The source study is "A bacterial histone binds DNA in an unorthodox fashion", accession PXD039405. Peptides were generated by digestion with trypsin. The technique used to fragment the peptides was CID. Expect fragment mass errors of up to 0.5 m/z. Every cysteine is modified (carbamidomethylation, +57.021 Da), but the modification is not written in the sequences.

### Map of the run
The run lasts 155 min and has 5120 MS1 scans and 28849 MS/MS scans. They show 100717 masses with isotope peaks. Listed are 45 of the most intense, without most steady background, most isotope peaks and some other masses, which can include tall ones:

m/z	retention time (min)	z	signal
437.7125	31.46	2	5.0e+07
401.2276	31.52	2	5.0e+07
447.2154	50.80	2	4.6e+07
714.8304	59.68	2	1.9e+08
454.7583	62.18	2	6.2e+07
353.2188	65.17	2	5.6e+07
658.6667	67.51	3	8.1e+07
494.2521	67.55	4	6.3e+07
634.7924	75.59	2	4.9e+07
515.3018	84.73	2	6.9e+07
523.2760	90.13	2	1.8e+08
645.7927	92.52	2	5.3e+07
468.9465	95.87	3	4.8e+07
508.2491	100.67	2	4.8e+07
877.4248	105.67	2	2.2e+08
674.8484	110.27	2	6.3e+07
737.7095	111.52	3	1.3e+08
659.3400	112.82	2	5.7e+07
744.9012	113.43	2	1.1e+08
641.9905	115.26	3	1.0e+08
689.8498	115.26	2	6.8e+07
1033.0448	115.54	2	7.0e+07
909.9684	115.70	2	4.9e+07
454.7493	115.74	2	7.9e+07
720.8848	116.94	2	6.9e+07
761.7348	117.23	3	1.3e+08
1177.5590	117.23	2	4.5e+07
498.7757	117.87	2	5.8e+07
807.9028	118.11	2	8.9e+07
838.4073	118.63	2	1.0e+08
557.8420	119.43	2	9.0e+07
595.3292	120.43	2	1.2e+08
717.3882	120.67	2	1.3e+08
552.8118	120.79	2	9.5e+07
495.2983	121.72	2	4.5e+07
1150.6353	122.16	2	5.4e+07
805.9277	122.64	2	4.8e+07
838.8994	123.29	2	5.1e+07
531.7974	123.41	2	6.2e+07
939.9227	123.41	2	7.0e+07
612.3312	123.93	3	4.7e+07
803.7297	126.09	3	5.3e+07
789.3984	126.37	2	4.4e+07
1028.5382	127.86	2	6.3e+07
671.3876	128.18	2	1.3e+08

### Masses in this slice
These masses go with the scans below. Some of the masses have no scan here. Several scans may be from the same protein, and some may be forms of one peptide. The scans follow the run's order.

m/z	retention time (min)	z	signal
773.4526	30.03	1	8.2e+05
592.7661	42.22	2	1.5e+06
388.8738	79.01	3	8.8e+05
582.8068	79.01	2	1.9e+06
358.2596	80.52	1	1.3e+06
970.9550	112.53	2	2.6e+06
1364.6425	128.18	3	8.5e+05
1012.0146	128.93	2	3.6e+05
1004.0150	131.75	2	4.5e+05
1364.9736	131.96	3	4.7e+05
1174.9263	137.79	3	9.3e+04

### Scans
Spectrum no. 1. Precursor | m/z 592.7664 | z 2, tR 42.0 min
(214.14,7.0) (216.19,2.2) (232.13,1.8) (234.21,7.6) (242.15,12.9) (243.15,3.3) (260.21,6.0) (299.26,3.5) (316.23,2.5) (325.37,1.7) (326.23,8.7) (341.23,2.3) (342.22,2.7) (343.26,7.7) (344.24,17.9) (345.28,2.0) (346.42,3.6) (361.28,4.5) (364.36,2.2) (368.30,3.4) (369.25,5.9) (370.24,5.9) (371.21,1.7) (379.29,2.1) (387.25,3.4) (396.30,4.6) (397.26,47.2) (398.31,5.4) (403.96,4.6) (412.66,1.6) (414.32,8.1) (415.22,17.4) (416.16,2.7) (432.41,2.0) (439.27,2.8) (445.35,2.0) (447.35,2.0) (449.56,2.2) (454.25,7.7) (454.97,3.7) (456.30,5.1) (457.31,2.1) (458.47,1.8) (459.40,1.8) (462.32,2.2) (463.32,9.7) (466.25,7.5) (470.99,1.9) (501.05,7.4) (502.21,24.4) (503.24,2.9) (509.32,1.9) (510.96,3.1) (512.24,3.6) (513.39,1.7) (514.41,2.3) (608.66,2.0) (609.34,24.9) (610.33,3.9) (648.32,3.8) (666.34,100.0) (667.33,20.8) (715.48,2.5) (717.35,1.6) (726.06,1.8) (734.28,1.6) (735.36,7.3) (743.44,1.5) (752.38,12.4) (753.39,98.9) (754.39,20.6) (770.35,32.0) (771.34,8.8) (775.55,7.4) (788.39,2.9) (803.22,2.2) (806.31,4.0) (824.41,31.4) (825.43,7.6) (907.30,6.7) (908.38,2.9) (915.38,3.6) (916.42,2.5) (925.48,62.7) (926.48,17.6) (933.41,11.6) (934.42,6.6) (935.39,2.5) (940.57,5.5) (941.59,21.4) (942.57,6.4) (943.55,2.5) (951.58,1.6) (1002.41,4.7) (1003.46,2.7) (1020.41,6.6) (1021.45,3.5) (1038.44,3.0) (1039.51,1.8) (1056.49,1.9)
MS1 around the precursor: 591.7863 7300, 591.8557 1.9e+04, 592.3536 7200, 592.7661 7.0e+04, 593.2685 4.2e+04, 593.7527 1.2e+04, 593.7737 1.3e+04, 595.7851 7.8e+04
Best hit: QMTASGPDYSK
Confidence: confident
From: Prepilin-type N-terminal cleavage/methylation domain-containing protein (Bd2724, Q6MJP6)
Fragment matches: 216.19 -> y(2)-H2O; 232.13 -> a(2); 234.21 -> y(2); 242.15 -> b(2)-H2O; 260.21 -> b(2); 343.26 -> b(3)-H2O; 344.24 -> b(3)-NH3; 361.28 -> b(3); 397.26 -> y(3); 398.31 -> y(3) isotope; 414.32 -> b(4)-H2O; 415.22 -> b(4)-NH3; 416.16 -> b(4)-NH3 isotope; 463.32 -> y(9) 2+; 502.21 -> b(5)-NH3; 503.24 -> b(5)-NH3 isotope; 512.24 -> y(4); 609.34 -> y(5); 610.33 -> y(5) isotope; 648.32 -> y(6)-H2O; 666.34 -> y(6); 667.33 -> y(6) isotope; 735.36 -> y(7)-H2O; 753.39 -> y(7); 754.39 -> y(7) isotope; 770.35 -> b(8)-H2O; 788.39 -> b(8); 824.41 -> y(8); 825.43 -> y(8) isotope; 925.48 -> y(9); 926.48 -> y(9) isotope; 933.41 -> b(9)-H2O; 1020.41 -> b(10)-H2O; 1038.44 -> b(10)

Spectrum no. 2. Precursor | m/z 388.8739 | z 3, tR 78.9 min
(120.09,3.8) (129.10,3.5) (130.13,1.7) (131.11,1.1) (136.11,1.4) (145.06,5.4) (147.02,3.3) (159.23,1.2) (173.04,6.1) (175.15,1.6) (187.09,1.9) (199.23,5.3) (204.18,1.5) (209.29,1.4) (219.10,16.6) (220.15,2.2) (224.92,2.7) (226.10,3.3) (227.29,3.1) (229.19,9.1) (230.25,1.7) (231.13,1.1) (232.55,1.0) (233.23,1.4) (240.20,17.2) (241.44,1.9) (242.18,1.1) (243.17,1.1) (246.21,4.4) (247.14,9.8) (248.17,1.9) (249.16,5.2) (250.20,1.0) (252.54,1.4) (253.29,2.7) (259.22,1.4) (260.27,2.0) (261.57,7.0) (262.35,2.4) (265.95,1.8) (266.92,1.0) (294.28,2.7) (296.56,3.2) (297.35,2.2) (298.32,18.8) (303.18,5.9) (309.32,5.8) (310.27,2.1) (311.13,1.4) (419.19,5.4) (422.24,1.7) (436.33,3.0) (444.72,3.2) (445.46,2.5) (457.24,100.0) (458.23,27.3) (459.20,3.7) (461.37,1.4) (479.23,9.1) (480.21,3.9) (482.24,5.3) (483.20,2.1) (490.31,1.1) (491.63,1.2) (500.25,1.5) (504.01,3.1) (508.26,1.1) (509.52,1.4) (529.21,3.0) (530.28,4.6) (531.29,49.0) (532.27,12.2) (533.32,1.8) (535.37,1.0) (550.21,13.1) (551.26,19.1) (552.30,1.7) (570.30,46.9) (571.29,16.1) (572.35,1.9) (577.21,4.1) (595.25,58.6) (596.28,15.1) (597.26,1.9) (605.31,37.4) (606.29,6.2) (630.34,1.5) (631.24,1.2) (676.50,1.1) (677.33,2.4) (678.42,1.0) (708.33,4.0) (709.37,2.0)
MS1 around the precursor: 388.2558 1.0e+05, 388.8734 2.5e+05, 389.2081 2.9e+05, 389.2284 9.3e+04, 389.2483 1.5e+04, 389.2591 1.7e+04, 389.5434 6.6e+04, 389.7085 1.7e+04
Best hit: SAHDALIYFK
Confidence: confident
From: Prepilin-type N-terminal cleavage/methylation domain-containing protein (Bd2724, Q6MJP6)
Fragment matches: 120.09 -> Imm-F; 147.02 -> y(1); 229.19 -> y(3) 2+; 294.28 -> y(2); 298.32 -> b(6) 2+; 436.33 -> b(8) 2+; 457.24 -> y(3); 458.23 -> y(3) isotope; 482.24 -> b(5); 483.20 -> b(5) isotope; 570.30 -> y(4); 571.29 -> y(4) isotope; 595.25 -> b(6); 596.28 -> b(6) isotope; 708.33 -> b(7); 709.37 -> b(7) isotope

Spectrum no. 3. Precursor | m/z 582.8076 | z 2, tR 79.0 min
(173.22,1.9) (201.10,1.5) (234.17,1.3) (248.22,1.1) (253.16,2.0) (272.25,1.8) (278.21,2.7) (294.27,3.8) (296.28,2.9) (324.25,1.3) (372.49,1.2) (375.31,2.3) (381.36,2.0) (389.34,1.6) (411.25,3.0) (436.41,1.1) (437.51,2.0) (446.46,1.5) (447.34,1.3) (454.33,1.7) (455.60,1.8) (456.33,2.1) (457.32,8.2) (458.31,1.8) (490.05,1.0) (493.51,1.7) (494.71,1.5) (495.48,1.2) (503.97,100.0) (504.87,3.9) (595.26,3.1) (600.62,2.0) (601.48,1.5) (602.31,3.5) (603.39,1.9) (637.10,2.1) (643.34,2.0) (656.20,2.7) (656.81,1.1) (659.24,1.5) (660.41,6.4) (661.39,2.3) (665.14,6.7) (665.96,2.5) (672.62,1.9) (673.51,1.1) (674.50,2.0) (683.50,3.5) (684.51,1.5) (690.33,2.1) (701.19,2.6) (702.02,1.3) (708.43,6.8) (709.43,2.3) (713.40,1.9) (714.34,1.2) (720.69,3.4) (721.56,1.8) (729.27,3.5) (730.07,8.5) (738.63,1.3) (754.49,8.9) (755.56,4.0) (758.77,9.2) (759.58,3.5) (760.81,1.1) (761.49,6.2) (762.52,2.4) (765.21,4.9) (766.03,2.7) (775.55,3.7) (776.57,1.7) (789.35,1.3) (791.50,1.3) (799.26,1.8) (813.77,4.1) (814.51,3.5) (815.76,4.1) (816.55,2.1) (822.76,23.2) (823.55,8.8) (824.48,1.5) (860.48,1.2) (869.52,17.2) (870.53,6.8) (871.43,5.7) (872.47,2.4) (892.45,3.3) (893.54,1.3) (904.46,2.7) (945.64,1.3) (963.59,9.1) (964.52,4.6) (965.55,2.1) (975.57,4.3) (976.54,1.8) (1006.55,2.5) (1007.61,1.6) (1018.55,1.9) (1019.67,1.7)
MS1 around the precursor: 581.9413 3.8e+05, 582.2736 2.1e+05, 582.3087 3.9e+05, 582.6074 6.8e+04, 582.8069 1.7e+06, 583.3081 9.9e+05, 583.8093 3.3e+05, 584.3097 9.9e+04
The same neutral mass as scan 2, in a different charge state and at about the same time. Shared peaks include scan 2's b(6), b(7), y(2) and y(3).
Best hit: SAHDALIYFK
Confidence: confident
From: Prepilin-type N-terminal cleavage/methylation domain-containing protein (Bd2724, Q6MJP6)
Fragment matches: 278.21 -> b(3)-H2O; 294.27 -> y(2); 296.28 -> b(3); 411.25 -> b(4); 457.32 -> y(3); 458.31 -> y(3) isotope; 503.97 -> y(8) 2+; 595.26 -> b(6); 683.50 -> y(5); 684.51 -> y(5) isotope; 690.33 -> b(7)-H2O; 708.43 -> b(7); 709.43 -> b(7) isotope; 754.49 -> y(6); 755.56 -> y(6) isotope; 869.52 -> y(7); 870.53 -> y(7) isotope; 1006.55 -> y(8); 1007.61 -> y(8) isotope

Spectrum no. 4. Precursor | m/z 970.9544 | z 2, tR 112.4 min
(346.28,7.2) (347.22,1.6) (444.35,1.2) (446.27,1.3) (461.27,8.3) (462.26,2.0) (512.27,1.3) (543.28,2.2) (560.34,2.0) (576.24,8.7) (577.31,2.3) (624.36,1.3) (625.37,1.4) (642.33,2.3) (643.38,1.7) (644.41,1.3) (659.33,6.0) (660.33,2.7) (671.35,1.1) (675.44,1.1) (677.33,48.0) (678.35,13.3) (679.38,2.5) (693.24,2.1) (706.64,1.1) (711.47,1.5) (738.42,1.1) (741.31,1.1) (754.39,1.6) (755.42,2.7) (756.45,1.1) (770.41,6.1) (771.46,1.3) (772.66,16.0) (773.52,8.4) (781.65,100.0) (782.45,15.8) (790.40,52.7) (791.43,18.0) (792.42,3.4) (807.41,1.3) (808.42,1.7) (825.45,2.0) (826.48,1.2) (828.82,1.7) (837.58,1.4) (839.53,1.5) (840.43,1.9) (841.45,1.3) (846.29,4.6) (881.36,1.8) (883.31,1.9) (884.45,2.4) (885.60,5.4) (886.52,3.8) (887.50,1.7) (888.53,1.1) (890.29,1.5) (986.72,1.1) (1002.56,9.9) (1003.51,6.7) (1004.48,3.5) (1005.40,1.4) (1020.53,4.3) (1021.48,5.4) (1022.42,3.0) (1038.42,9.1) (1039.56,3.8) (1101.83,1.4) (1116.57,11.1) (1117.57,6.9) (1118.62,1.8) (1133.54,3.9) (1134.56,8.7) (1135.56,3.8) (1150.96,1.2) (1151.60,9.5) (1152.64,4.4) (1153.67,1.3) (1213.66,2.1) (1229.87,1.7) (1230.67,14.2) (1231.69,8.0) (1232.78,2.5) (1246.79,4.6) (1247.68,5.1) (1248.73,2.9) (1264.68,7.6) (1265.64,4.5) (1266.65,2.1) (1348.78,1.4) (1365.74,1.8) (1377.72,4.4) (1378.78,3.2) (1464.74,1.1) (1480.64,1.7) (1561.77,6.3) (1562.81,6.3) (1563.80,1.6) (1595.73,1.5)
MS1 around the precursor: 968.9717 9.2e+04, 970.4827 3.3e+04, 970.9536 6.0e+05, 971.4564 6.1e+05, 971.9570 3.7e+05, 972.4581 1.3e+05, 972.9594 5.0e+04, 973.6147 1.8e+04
Best hit: YSEPSFNNVIITDDNGR
Confidence: confident
From: Prepilin-type N-terminal cleavage/methylation domain-containing protein (Bd2724, Q6MJP6)
Fragment matches: 346.28 -> y(3); 461.27 -> y(4); 462.26 -> y(4) isotope; 576.24 -> y(5); 577.31 -> y(5) isotope; 659.33 -> y(6)-H2O; 677.33 -> y(6); 678.35 -> y(6) isotope; 693.24 -> b(6)-H2O; 772.66 -> y(14)-H2O 2+; 781.65 -> y(14) 2+; 790.40 -> y(7); 791.43 -> y(7) isotope; 885.60 -> y(8)-H2O; 1002.56 -> y(9); 1003.51 -> y(9) isotope; 1020.53 -> b(9)-H2O; 1021.48 -> b(9)-NH3; 1022.42 -> b(9)-NH3 isotope; 1038.42 -> b(9); 1039.56 -> b(9) isotope; 1116.57 -> y(10); 1117.57 -> y(10) isotope; 1133.54 -> b(10)-H2O; 1134.56 -> b(10)-NH3; 1135.56 -> b(10)-NH3 isotope; 1151.60 -> b(10); 1152.64 -> b(10) isotope; 1213.66 -> y(11)-NH3; 1230.67 -> y(11); 1231.69 -> y(11) isotope; 1246.79 -> b(11)-H2O; 1247.68 -> b(11)-NH3; 1248.73 -> b(11)-NH3 isotope; 1264.68 -> b(11); 1265.64 -> b(11) isotope; 1377.72 -> y(12); 1378.78 -> y(12) isotope; 1561.77 -> y(14); 1562.81 -> y(14) isotope

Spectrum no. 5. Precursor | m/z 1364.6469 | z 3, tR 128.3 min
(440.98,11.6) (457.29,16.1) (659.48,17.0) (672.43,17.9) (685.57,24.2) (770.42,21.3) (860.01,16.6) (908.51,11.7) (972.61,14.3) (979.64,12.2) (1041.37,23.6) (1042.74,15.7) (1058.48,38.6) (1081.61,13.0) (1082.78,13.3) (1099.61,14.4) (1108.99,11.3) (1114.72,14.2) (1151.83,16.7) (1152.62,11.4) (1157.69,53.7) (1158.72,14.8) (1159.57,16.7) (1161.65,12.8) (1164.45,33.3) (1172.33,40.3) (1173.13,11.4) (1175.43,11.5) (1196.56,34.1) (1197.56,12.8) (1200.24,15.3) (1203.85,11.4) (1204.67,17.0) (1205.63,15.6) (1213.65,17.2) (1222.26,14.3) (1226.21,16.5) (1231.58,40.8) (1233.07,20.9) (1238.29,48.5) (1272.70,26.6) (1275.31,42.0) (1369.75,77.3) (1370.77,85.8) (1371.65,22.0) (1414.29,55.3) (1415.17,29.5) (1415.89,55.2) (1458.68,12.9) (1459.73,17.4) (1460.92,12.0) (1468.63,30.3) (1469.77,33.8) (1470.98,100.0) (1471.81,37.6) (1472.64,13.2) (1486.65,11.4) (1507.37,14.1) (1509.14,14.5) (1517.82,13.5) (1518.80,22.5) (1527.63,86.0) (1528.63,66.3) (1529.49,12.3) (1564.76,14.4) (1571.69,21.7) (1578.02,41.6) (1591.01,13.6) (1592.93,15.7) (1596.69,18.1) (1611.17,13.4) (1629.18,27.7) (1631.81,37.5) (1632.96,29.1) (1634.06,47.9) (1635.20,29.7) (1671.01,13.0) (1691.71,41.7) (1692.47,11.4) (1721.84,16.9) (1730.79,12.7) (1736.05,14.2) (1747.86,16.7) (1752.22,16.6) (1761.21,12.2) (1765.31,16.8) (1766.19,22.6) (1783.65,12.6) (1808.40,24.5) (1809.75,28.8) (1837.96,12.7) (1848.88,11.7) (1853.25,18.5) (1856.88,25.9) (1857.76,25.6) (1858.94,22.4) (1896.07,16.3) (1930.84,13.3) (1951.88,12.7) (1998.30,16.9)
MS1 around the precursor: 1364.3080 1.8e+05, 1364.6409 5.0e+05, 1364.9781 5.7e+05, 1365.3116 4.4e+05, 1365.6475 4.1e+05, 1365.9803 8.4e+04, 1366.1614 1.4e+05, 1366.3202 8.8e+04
Best hit: YSEPSFN[Deamidated]NVIITDDNGRQFFDYVPDVTQSAVDNAPR
Confidence: unlikely
Alternative assignments: YSEPSFNN[Deamidated]VIITDDNGRQFFDYVPDVTQSAVDNAPR [unlikely]; YSEPSFNNVIITDDN[Deamidated]GRQFFDYVPDVTQSAVDNAPR [unlikely]
From: Prepilin-type N-terminal cleavage/methylation domain-containing protein (Bd2724, Q6MJP6), if the peptide is right
Fragment matches for the first candidate: 457.29 -> y(4); 685.57 -> y(13) 2+; 1058.48 -> y(10); 1157.69 -> y(11); 1158.72 -> y(11) isotope; 1222.26 -> b(21)-H2O 2+; 1238.29 -> y(33) 3+; 1272.70 -> y(12); 1369.75 -> y(13); 1414.29 -> y(25) 2+; 1468.63 -> y(14); 1469.77 -> y(14) isotope; 1470.98 -> y(26) 2+; 1517.82 -> b(26) 2+; 1527.63 -> y(27) 2+; 1596.69 -> b(14); 1631.81 -> y(15); 1632.96 -> y(15) isotope; 1634.06 -> y(29) 2+; 1691.71 -> y(30) 2+; 1761.21 -> b(31) 2+; 1765.31 -> y(31) 2+; 1808.40 -> y(32) 2+; 1856.88 -> y(33) 2+

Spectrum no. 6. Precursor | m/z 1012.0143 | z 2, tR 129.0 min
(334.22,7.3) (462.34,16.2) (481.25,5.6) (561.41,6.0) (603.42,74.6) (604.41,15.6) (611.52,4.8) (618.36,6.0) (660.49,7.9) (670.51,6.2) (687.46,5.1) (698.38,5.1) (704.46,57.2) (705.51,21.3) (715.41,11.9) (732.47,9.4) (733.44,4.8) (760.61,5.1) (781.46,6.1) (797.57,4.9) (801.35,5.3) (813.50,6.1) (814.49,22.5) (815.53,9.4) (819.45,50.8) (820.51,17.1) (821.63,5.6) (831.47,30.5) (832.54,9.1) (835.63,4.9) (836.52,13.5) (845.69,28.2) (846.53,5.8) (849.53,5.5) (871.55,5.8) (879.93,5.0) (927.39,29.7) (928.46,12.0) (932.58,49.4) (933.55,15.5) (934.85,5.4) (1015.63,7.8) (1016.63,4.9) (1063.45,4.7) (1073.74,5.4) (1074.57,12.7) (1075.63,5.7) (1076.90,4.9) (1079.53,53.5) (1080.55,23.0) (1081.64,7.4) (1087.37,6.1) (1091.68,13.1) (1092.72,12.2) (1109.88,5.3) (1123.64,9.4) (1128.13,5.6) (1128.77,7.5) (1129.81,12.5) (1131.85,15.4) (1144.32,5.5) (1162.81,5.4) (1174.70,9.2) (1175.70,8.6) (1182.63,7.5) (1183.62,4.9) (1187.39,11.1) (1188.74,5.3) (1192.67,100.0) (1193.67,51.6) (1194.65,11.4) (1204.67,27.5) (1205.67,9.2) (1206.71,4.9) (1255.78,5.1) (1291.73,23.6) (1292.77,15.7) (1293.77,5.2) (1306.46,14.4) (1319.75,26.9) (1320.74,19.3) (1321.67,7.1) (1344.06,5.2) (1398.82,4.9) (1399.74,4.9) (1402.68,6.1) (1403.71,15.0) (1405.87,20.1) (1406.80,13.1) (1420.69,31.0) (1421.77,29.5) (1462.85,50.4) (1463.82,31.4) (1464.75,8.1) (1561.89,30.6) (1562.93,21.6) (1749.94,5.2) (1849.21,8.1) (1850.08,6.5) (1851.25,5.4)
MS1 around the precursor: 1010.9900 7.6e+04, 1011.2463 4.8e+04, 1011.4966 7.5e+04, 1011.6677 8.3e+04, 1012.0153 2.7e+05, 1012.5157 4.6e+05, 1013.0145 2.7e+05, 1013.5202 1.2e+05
Best hit: FWQVGNVLM[Oxidation]LDTPTMVR
Confidence: confident
From: Prepilin-type N-terminal cleavage/methylation domain-containing protein (Bd2724, Q6MJP6)
Fragment matches: 334.22 -> b(2); 462.34 -> b(3); 561.41 -> b(4); 603.42 -> y(5); 604.41 -> y(5) isotope; 618.36 -> b(5); 687.46 -> y(6)-NH3; 704.46 -> y(6); 705.51 -> y(6) isotope; 715.41 -> b(6)-NH3; 732.47 -> b(6); 733.44 -> b(6) isotope; 781.46 -> y(14) 2+; 813.50 -> b(7)-H2O; 814.49 -> b(7)-NH3; 815.53 -> b(7)-NH3 isotope; 819.45 -> y(7); 820.51 -> y(7) isotope; 831.47 -> b(7); 832.54 -> b(7) isotope; 836.52 -> y(15)-H2O 2+; 845.69 -> y(15) 2+; 932.58 -> y(8); 933.55 -> y(8) isotope; 1073.74 -> b(9)-H2O; 1074.57 -> b(9)-NH3; 1075.63 -> b(9)-NH3 isotope; 1079.53 -> y(9); 1080.55 -> y(9) isotope; 1091.68 -> b(9); 1174.70 -> y(10)-H2O; 1192.67 -> y(10); 1193.67 -> y(10) isotope; 1204.67 -> b(10); 1205.67 -> b(10) isotope; 1291.73 -> y(11); 1292.77 -> y(11) isotope; 1319.75 -> b(11); 1320.74 -> b(11) isotope; 1402.68 -> b(12)-H2O; 1403.71 -> b(12)-NH3; 1405.87 -> y(12); 1406.80 -> y(12) isotope; 1420.69 -> b(12); 1421.77 -> b(12) isotope; 1462.85 -> y(13); 1463.82 -> y(13) isotope; 1561.89 -> y(14); 1562.93 -> y(14) isotope; 1749.94 -> b(15)

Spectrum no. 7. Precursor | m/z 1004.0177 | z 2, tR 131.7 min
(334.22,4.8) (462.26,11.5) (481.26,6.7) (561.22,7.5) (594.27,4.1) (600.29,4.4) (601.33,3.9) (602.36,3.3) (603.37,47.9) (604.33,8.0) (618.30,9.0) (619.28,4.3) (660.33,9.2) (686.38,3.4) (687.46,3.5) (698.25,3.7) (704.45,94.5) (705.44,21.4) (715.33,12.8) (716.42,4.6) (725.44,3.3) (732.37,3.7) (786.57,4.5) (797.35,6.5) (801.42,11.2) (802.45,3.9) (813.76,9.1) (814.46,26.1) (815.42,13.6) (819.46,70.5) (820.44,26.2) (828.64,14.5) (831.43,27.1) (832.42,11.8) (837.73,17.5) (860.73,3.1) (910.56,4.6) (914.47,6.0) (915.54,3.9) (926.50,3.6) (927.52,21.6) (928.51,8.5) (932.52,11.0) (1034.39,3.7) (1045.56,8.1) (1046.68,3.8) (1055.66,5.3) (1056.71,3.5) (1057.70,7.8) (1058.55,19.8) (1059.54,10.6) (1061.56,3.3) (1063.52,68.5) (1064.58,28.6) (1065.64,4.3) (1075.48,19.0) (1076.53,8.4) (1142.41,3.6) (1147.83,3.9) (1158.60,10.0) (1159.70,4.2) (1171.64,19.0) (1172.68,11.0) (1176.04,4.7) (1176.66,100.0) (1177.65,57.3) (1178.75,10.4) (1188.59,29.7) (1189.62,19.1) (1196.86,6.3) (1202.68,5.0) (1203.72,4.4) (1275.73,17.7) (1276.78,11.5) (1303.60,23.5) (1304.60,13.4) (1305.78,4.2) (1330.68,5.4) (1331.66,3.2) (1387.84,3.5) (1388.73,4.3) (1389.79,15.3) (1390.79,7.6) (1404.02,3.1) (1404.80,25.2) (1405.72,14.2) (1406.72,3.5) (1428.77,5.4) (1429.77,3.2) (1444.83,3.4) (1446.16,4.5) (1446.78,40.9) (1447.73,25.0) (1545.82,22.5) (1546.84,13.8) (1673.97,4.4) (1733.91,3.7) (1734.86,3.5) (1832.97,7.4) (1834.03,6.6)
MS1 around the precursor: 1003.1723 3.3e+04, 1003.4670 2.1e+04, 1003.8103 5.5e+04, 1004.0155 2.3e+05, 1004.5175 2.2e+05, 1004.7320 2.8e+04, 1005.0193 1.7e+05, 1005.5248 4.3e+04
Compared with scan 6, this peptide measures about 15.99 Da lighter. Shared peaks include scan 6's b(4), b(5), b(6), b(7), y(5), y(6), y(7) and y(8). Moved by the same mass: scan 6's b(9) to 1075.48, b(10) to 1188.59, b(11) to 1303.60, b(12) to 1404.80, b(15) to 1733.91.
Best hit: FWQVGNVLMLDTPTMVR
Confidence: confident
From: Prepilin-type N-terminal cleavage/methylation domain-containing protein (Bd2724, Q6MJP6)
Fragment matches: 334.22 -> b(2); 462.26 -> b(3); 561.22 -> b(4); 600.29 -> b(5)-H2O; 603.37 -> y(5); 604.33 -> y(5) isotope; 618.30 -> b(5); 619.28 -> b(5) isotope; 687.46 -> y(6)-NH3; 704.45 -> y(6); 705.44 -> y(6) isotope; 715.33 -> b(6)-NH3; 716.42 -> b(6)-NH3 isotope; 732.37 -> b(6); 801.42 -> y(7)-H2O; 814.46 -> b(7)-NH3; 815.42 -> b(7)-NH3 isotope; 819.46 -> y(7); 820.44 -> y(7) isotope; 828.64 -> y(15)-H2O 2+; 831.43 -> b(7); 832.42 -> b(7) isotope; 837.73 -> y(15) 2+; 914.47 -> y(8)-H2O; 926.50 -> b(8)-H2O; 927.52 -> b(8)-NH3; 928.51 -> b(8)-NH3 isotope; 932.52 -> y(8); 1045.56 -> y(9)-H2O; 1046.68 -> y(9)-H2O isotope; 1057.70 -> b(9)-H2O; 1058.55 -> b(9)-NH3; 1059.54 -> b(9)-NH3 isotope; 1063.52 -> y(9); 1064.58 -> y(9) isotope; 1075.48 -> b(9); 1076.53 -> b(9) isotope; 1158.60 -> y(10)-H2O; 1171.64 -> b(10)-NH3; 1172.68 -> b(10)-NH3 isotope; 1176.66 -> y(10); 1177.65 -> y(10) isotope; 1188.59 -> b(10); 1189.62 -> b(10) isotope; 1275.73 -> y(11); 1276.78 -> y(11) isotope; 1303.60 -> b(11); 1304.60 -> b(11) isotope; 1387.84 -> b(12)-NH3; 1389.79 -> y(12); 1390.79 -> y(12) isotope; 1404.80 -> b(12); 1405.72 -> b(12) isotope; 1428.77 -> y(13)-H2O; 1446.78 -> y(13); 1447.73 -> y(13) isotope; 1545.82 -> y(14); 1546.84 -> y(14) isotope; 1673.97 -> y(15); 1733.91 -> b(15); 1734.86 -> b(15) isotope; 1832.97 -> b(16); 1834.03 -> b(16) isotope

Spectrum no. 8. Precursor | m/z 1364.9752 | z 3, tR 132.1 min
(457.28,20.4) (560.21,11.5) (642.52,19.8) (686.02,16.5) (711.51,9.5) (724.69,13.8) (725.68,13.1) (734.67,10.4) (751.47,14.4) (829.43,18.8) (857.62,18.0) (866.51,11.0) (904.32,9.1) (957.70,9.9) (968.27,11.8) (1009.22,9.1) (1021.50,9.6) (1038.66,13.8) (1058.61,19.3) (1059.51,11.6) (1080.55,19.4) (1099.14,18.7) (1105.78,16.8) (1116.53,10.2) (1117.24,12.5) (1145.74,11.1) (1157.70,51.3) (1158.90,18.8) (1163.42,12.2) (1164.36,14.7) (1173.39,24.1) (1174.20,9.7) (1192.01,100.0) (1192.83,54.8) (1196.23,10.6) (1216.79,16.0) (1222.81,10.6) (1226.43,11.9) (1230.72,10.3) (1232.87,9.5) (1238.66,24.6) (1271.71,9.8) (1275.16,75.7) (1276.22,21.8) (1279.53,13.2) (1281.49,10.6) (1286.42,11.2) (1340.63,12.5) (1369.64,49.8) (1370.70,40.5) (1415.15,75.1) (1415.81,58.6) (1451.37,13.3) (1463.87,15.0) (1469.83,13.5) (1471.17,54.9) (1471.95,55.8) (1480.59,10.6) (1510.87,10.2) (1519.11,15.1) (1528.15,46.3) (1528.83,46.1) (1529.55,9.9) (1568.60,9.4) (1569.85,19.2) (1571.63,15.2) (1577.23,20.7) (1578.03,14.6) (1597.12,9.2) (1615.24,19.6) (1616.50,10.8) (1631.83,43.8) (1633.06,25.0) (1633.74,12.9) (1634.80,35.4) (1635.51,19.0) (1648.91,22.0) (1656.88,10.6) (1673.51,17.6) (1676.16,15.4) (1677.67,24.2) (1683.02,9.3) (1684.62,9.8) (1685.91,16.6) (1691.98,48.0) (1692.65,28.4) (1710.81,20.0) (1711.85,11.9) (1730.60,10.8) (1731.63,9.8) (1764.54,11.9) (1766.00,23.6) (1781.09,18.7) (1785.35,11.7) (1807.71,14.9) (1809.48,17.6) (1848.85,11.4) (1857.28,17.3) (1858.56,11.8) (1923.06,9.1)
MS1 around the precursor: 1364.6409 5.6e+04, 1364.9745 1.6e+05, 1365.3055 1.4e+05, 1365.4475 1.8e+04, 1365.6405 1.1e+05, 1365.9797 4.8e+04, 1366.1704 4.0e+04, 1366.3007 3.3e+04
Best hit: YSEPSFNNVIITDDN[Deamidated]GRQFFDYVPDVTQSAVDNAPR isolated at M+1
Confidence: likely
Alternative assignments: YSEPSFNNVIITDDNGRQFFDYVPDVTQSAVDNAPR isolated at M+2 [unlikely]; YSEPSFNNVIITDDNGRQ[Deamidated]FFDYVPDVTQSAVDNAPR isolated at M+1 [unlikely]; YSEPSFNNVIITDDNGRQFFDYVPDVTQ[Deamidated]SAVDNAPR isolated at M+1 [unlikely]
From: Prepilin-type N-terminal cleavage/methylation domain-containing protein (Bd2724, Q6MJP6)
Fragment matches for the first candidate: 457.28 -> y(4); 711.51 -> b(6); 829.43 -> y(8); 1038.66 -> b(9); 1058.61 -> y(10); 1059.51 -> y(10) isotope; 1157.70 -> y(11); 1158.90 -> y(11) isotope; 1163.42 -> y(20) 2+; 1192.01 -> y(21) 2+; 1281.49 -> y(34) 3+; 1369.64 -> y(13); 1370.70 -> y(13) isotope; 1471.17 -> y(26) 2+; 1480.59 -> b(13); 1528.15 -> y(27) 2+; 1577.23 -> y(28) 2+; 1631.83 -> y(15); 1676.16 -> b(29) 2+; 1710.81 -> b(15); 1711.85 -> b(15) isotope; 1809.48 -> b(32)-H2O 2+; 1857.28 -> y(33) 2+

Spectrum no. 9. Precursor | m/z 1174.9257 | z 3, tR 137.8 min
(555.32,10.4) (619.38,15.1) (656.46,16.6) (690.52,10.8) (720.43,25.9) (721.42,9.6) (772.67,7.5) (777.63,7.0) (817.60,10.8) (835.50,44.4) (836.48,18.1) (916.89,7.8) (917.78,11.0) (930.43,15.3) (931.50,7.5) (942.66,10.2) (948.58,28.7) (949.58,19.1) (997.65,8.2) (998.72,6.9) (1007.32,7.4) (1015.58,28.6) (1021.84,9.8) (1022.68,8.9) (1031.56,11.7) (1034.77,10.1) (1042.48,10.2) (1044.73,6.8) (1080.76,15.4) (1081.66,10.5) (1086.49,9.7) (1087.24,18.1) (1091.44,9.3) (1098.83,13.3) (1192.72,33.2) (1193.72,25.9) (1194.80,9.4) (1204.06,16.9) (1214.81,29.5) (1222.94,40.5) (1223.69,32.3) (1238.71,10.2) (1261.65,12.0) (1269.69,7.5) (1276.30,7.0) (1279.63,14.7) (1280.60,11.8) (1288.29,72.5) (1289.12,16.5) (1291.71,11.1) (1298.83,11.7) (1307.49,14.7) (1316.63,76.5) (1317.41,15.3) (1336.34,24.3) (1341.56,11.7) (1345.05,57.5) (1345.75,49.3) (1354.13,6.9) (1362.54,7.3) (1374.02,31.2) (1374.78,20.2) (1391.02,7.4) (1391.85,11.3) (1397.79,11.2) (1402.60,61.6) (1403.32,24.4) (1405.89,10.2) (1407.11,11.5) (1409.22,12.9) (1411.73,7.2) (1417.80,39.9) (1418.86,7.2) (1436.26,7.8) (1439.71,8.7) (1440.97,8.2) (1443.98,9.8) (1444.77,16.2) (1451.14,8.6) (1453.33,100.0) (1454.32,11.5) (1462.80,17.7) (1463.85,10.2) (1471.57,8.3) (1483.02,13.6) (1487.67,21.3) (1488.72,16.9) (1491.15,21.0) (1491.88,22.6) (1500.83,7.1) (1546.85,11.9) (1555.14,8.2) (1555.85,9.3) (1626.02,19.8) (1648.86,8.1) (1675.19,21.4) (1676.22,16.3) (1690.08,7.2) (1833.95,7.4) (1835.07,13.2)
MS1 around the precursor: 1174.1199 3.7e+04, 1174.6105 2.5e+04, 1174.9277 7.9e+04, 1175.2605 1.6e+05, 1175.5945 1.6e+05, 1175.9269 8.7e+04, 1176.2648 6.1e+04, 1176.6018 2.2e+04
Compared with scan 6, the neutral mass is about 1499.74 Da heavier. Recurring here: that scan's y(10), y(11), y(12) and y(13). Shifted by that mass: scan 6's b(2) to 1833.95 (b(16) here).
Best hit: DSIVQFSDPQGLGRFWQVGNVLMLDTPTM[Oxidation]VR
Confidence: confident
From: Prepilin-type N-terminal cleavage/methylation domain-containing protein (Bd2724, Q6MJP6)
Fragment matches: 619.38 -> y(5); 690.52 -> b(6); 720.43 -> y(6); 721.42 -> y(6) isotope; 777.63 -> b(7); 835.50 -> y(7); 836.48 -> y(7) isotope; 917.78 -> b(16) 2+; 948.58 -> y(8); 949.58 -> y(8) isotope; 1192.72 -> y(10); 1193.72 -> y(10) isotope; 1222.94 -> b(22) 2+; 1269.69 -> b(12)-H2O; 1288.29 -> b(23) 2+; 1291.71 -> y(11); 1316.63 -> y(23) 2+; 1345.05 -> b(24) 2+; 1374.02 -> y(24) 2+; 1402.60 -> b(25) 2+; 1405.89 -> y(12); 1443.98 -> b(26)-H2O 2+; 1444.77 -> y(13)-H2O; 1462.80 -> y(13); 1463.85 -> y(13) isotope; 1491.15 -> y(26) 2+; 1500.83 -> b(14); 1555.14 -> y(27) 2+; 1675.19 -> b(30) 2+; 1690.08 -> y(15); 1833.95 -> b(16)

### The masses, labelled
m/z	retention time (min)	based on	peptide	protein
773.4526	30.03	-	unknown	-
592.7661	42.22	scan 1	QMTASGPDYSK	Prepilin-type N-terminal cleavage/methylation domain-containing protein (Q6MJP6)
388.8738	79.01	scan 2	SAHDALIYFK	Prepilin-type N-terminal cleavage/methylation domain-containing protein (Q6MJP6)
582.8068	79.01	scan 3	SAHDALIYFK	Prepilin-type N-terminal cleavage/methylation domain-containing protein (Q6MJP6)
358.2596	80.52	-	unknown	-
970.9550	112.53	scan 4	YSEPSFNNVIITDDNGR	Prepilin-type N-terminal cleavage/methylation domain-containing protein (Q6MJP6)
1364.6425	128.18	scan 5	YSEPSFN[Deamidated]NVIITDDNGRQFFDYVPDVTQSAVDNAPR (only a guess)	Prepilin-type N-terminal cleavage/methylation domain-containing protein (Q6MJP6), if the peptide is right
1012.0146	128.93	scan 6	FWQVGNVLM[Oxidation]LDTPTMVR	Prepilin-type N-terminal cleavage/methylation domain-containing protein (Q6MJP6)
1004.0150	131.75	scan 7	FWQVGNVLMLDTPTMVR	Prepilin-type N-terminal cleavage/methylation domain-containing protein (Q6MJP6)
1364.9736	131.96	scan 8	YSEPSFNNVIITDDN[Deamidated]GRQFFDYVPDVTQSAVDNAPR isolated at M+1 (uncertain)	Prepilin-type N-terminal cleavage/methylation domain-containing protein (Q6MJP6)
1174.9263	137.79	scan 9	DSIVQFSDPQGLGRFWQVGNVLMLDTPTM[Oxidation]VR	Prepilin-type N-terminal cleavage/methylation domain-containing protein (Q6MJP6)

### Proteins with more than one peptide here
- Scans 1, 2, 3, 4, 6, 7, 8 and 9: 6 peptides of Prepilin-type N-terminal cleavage/methylation domain-containing protein (Bd2724, Q6MJP6). These scans cover residues 65-100, 156-197 and 309-318 of its 325 residues. Scan 5 may belong here too.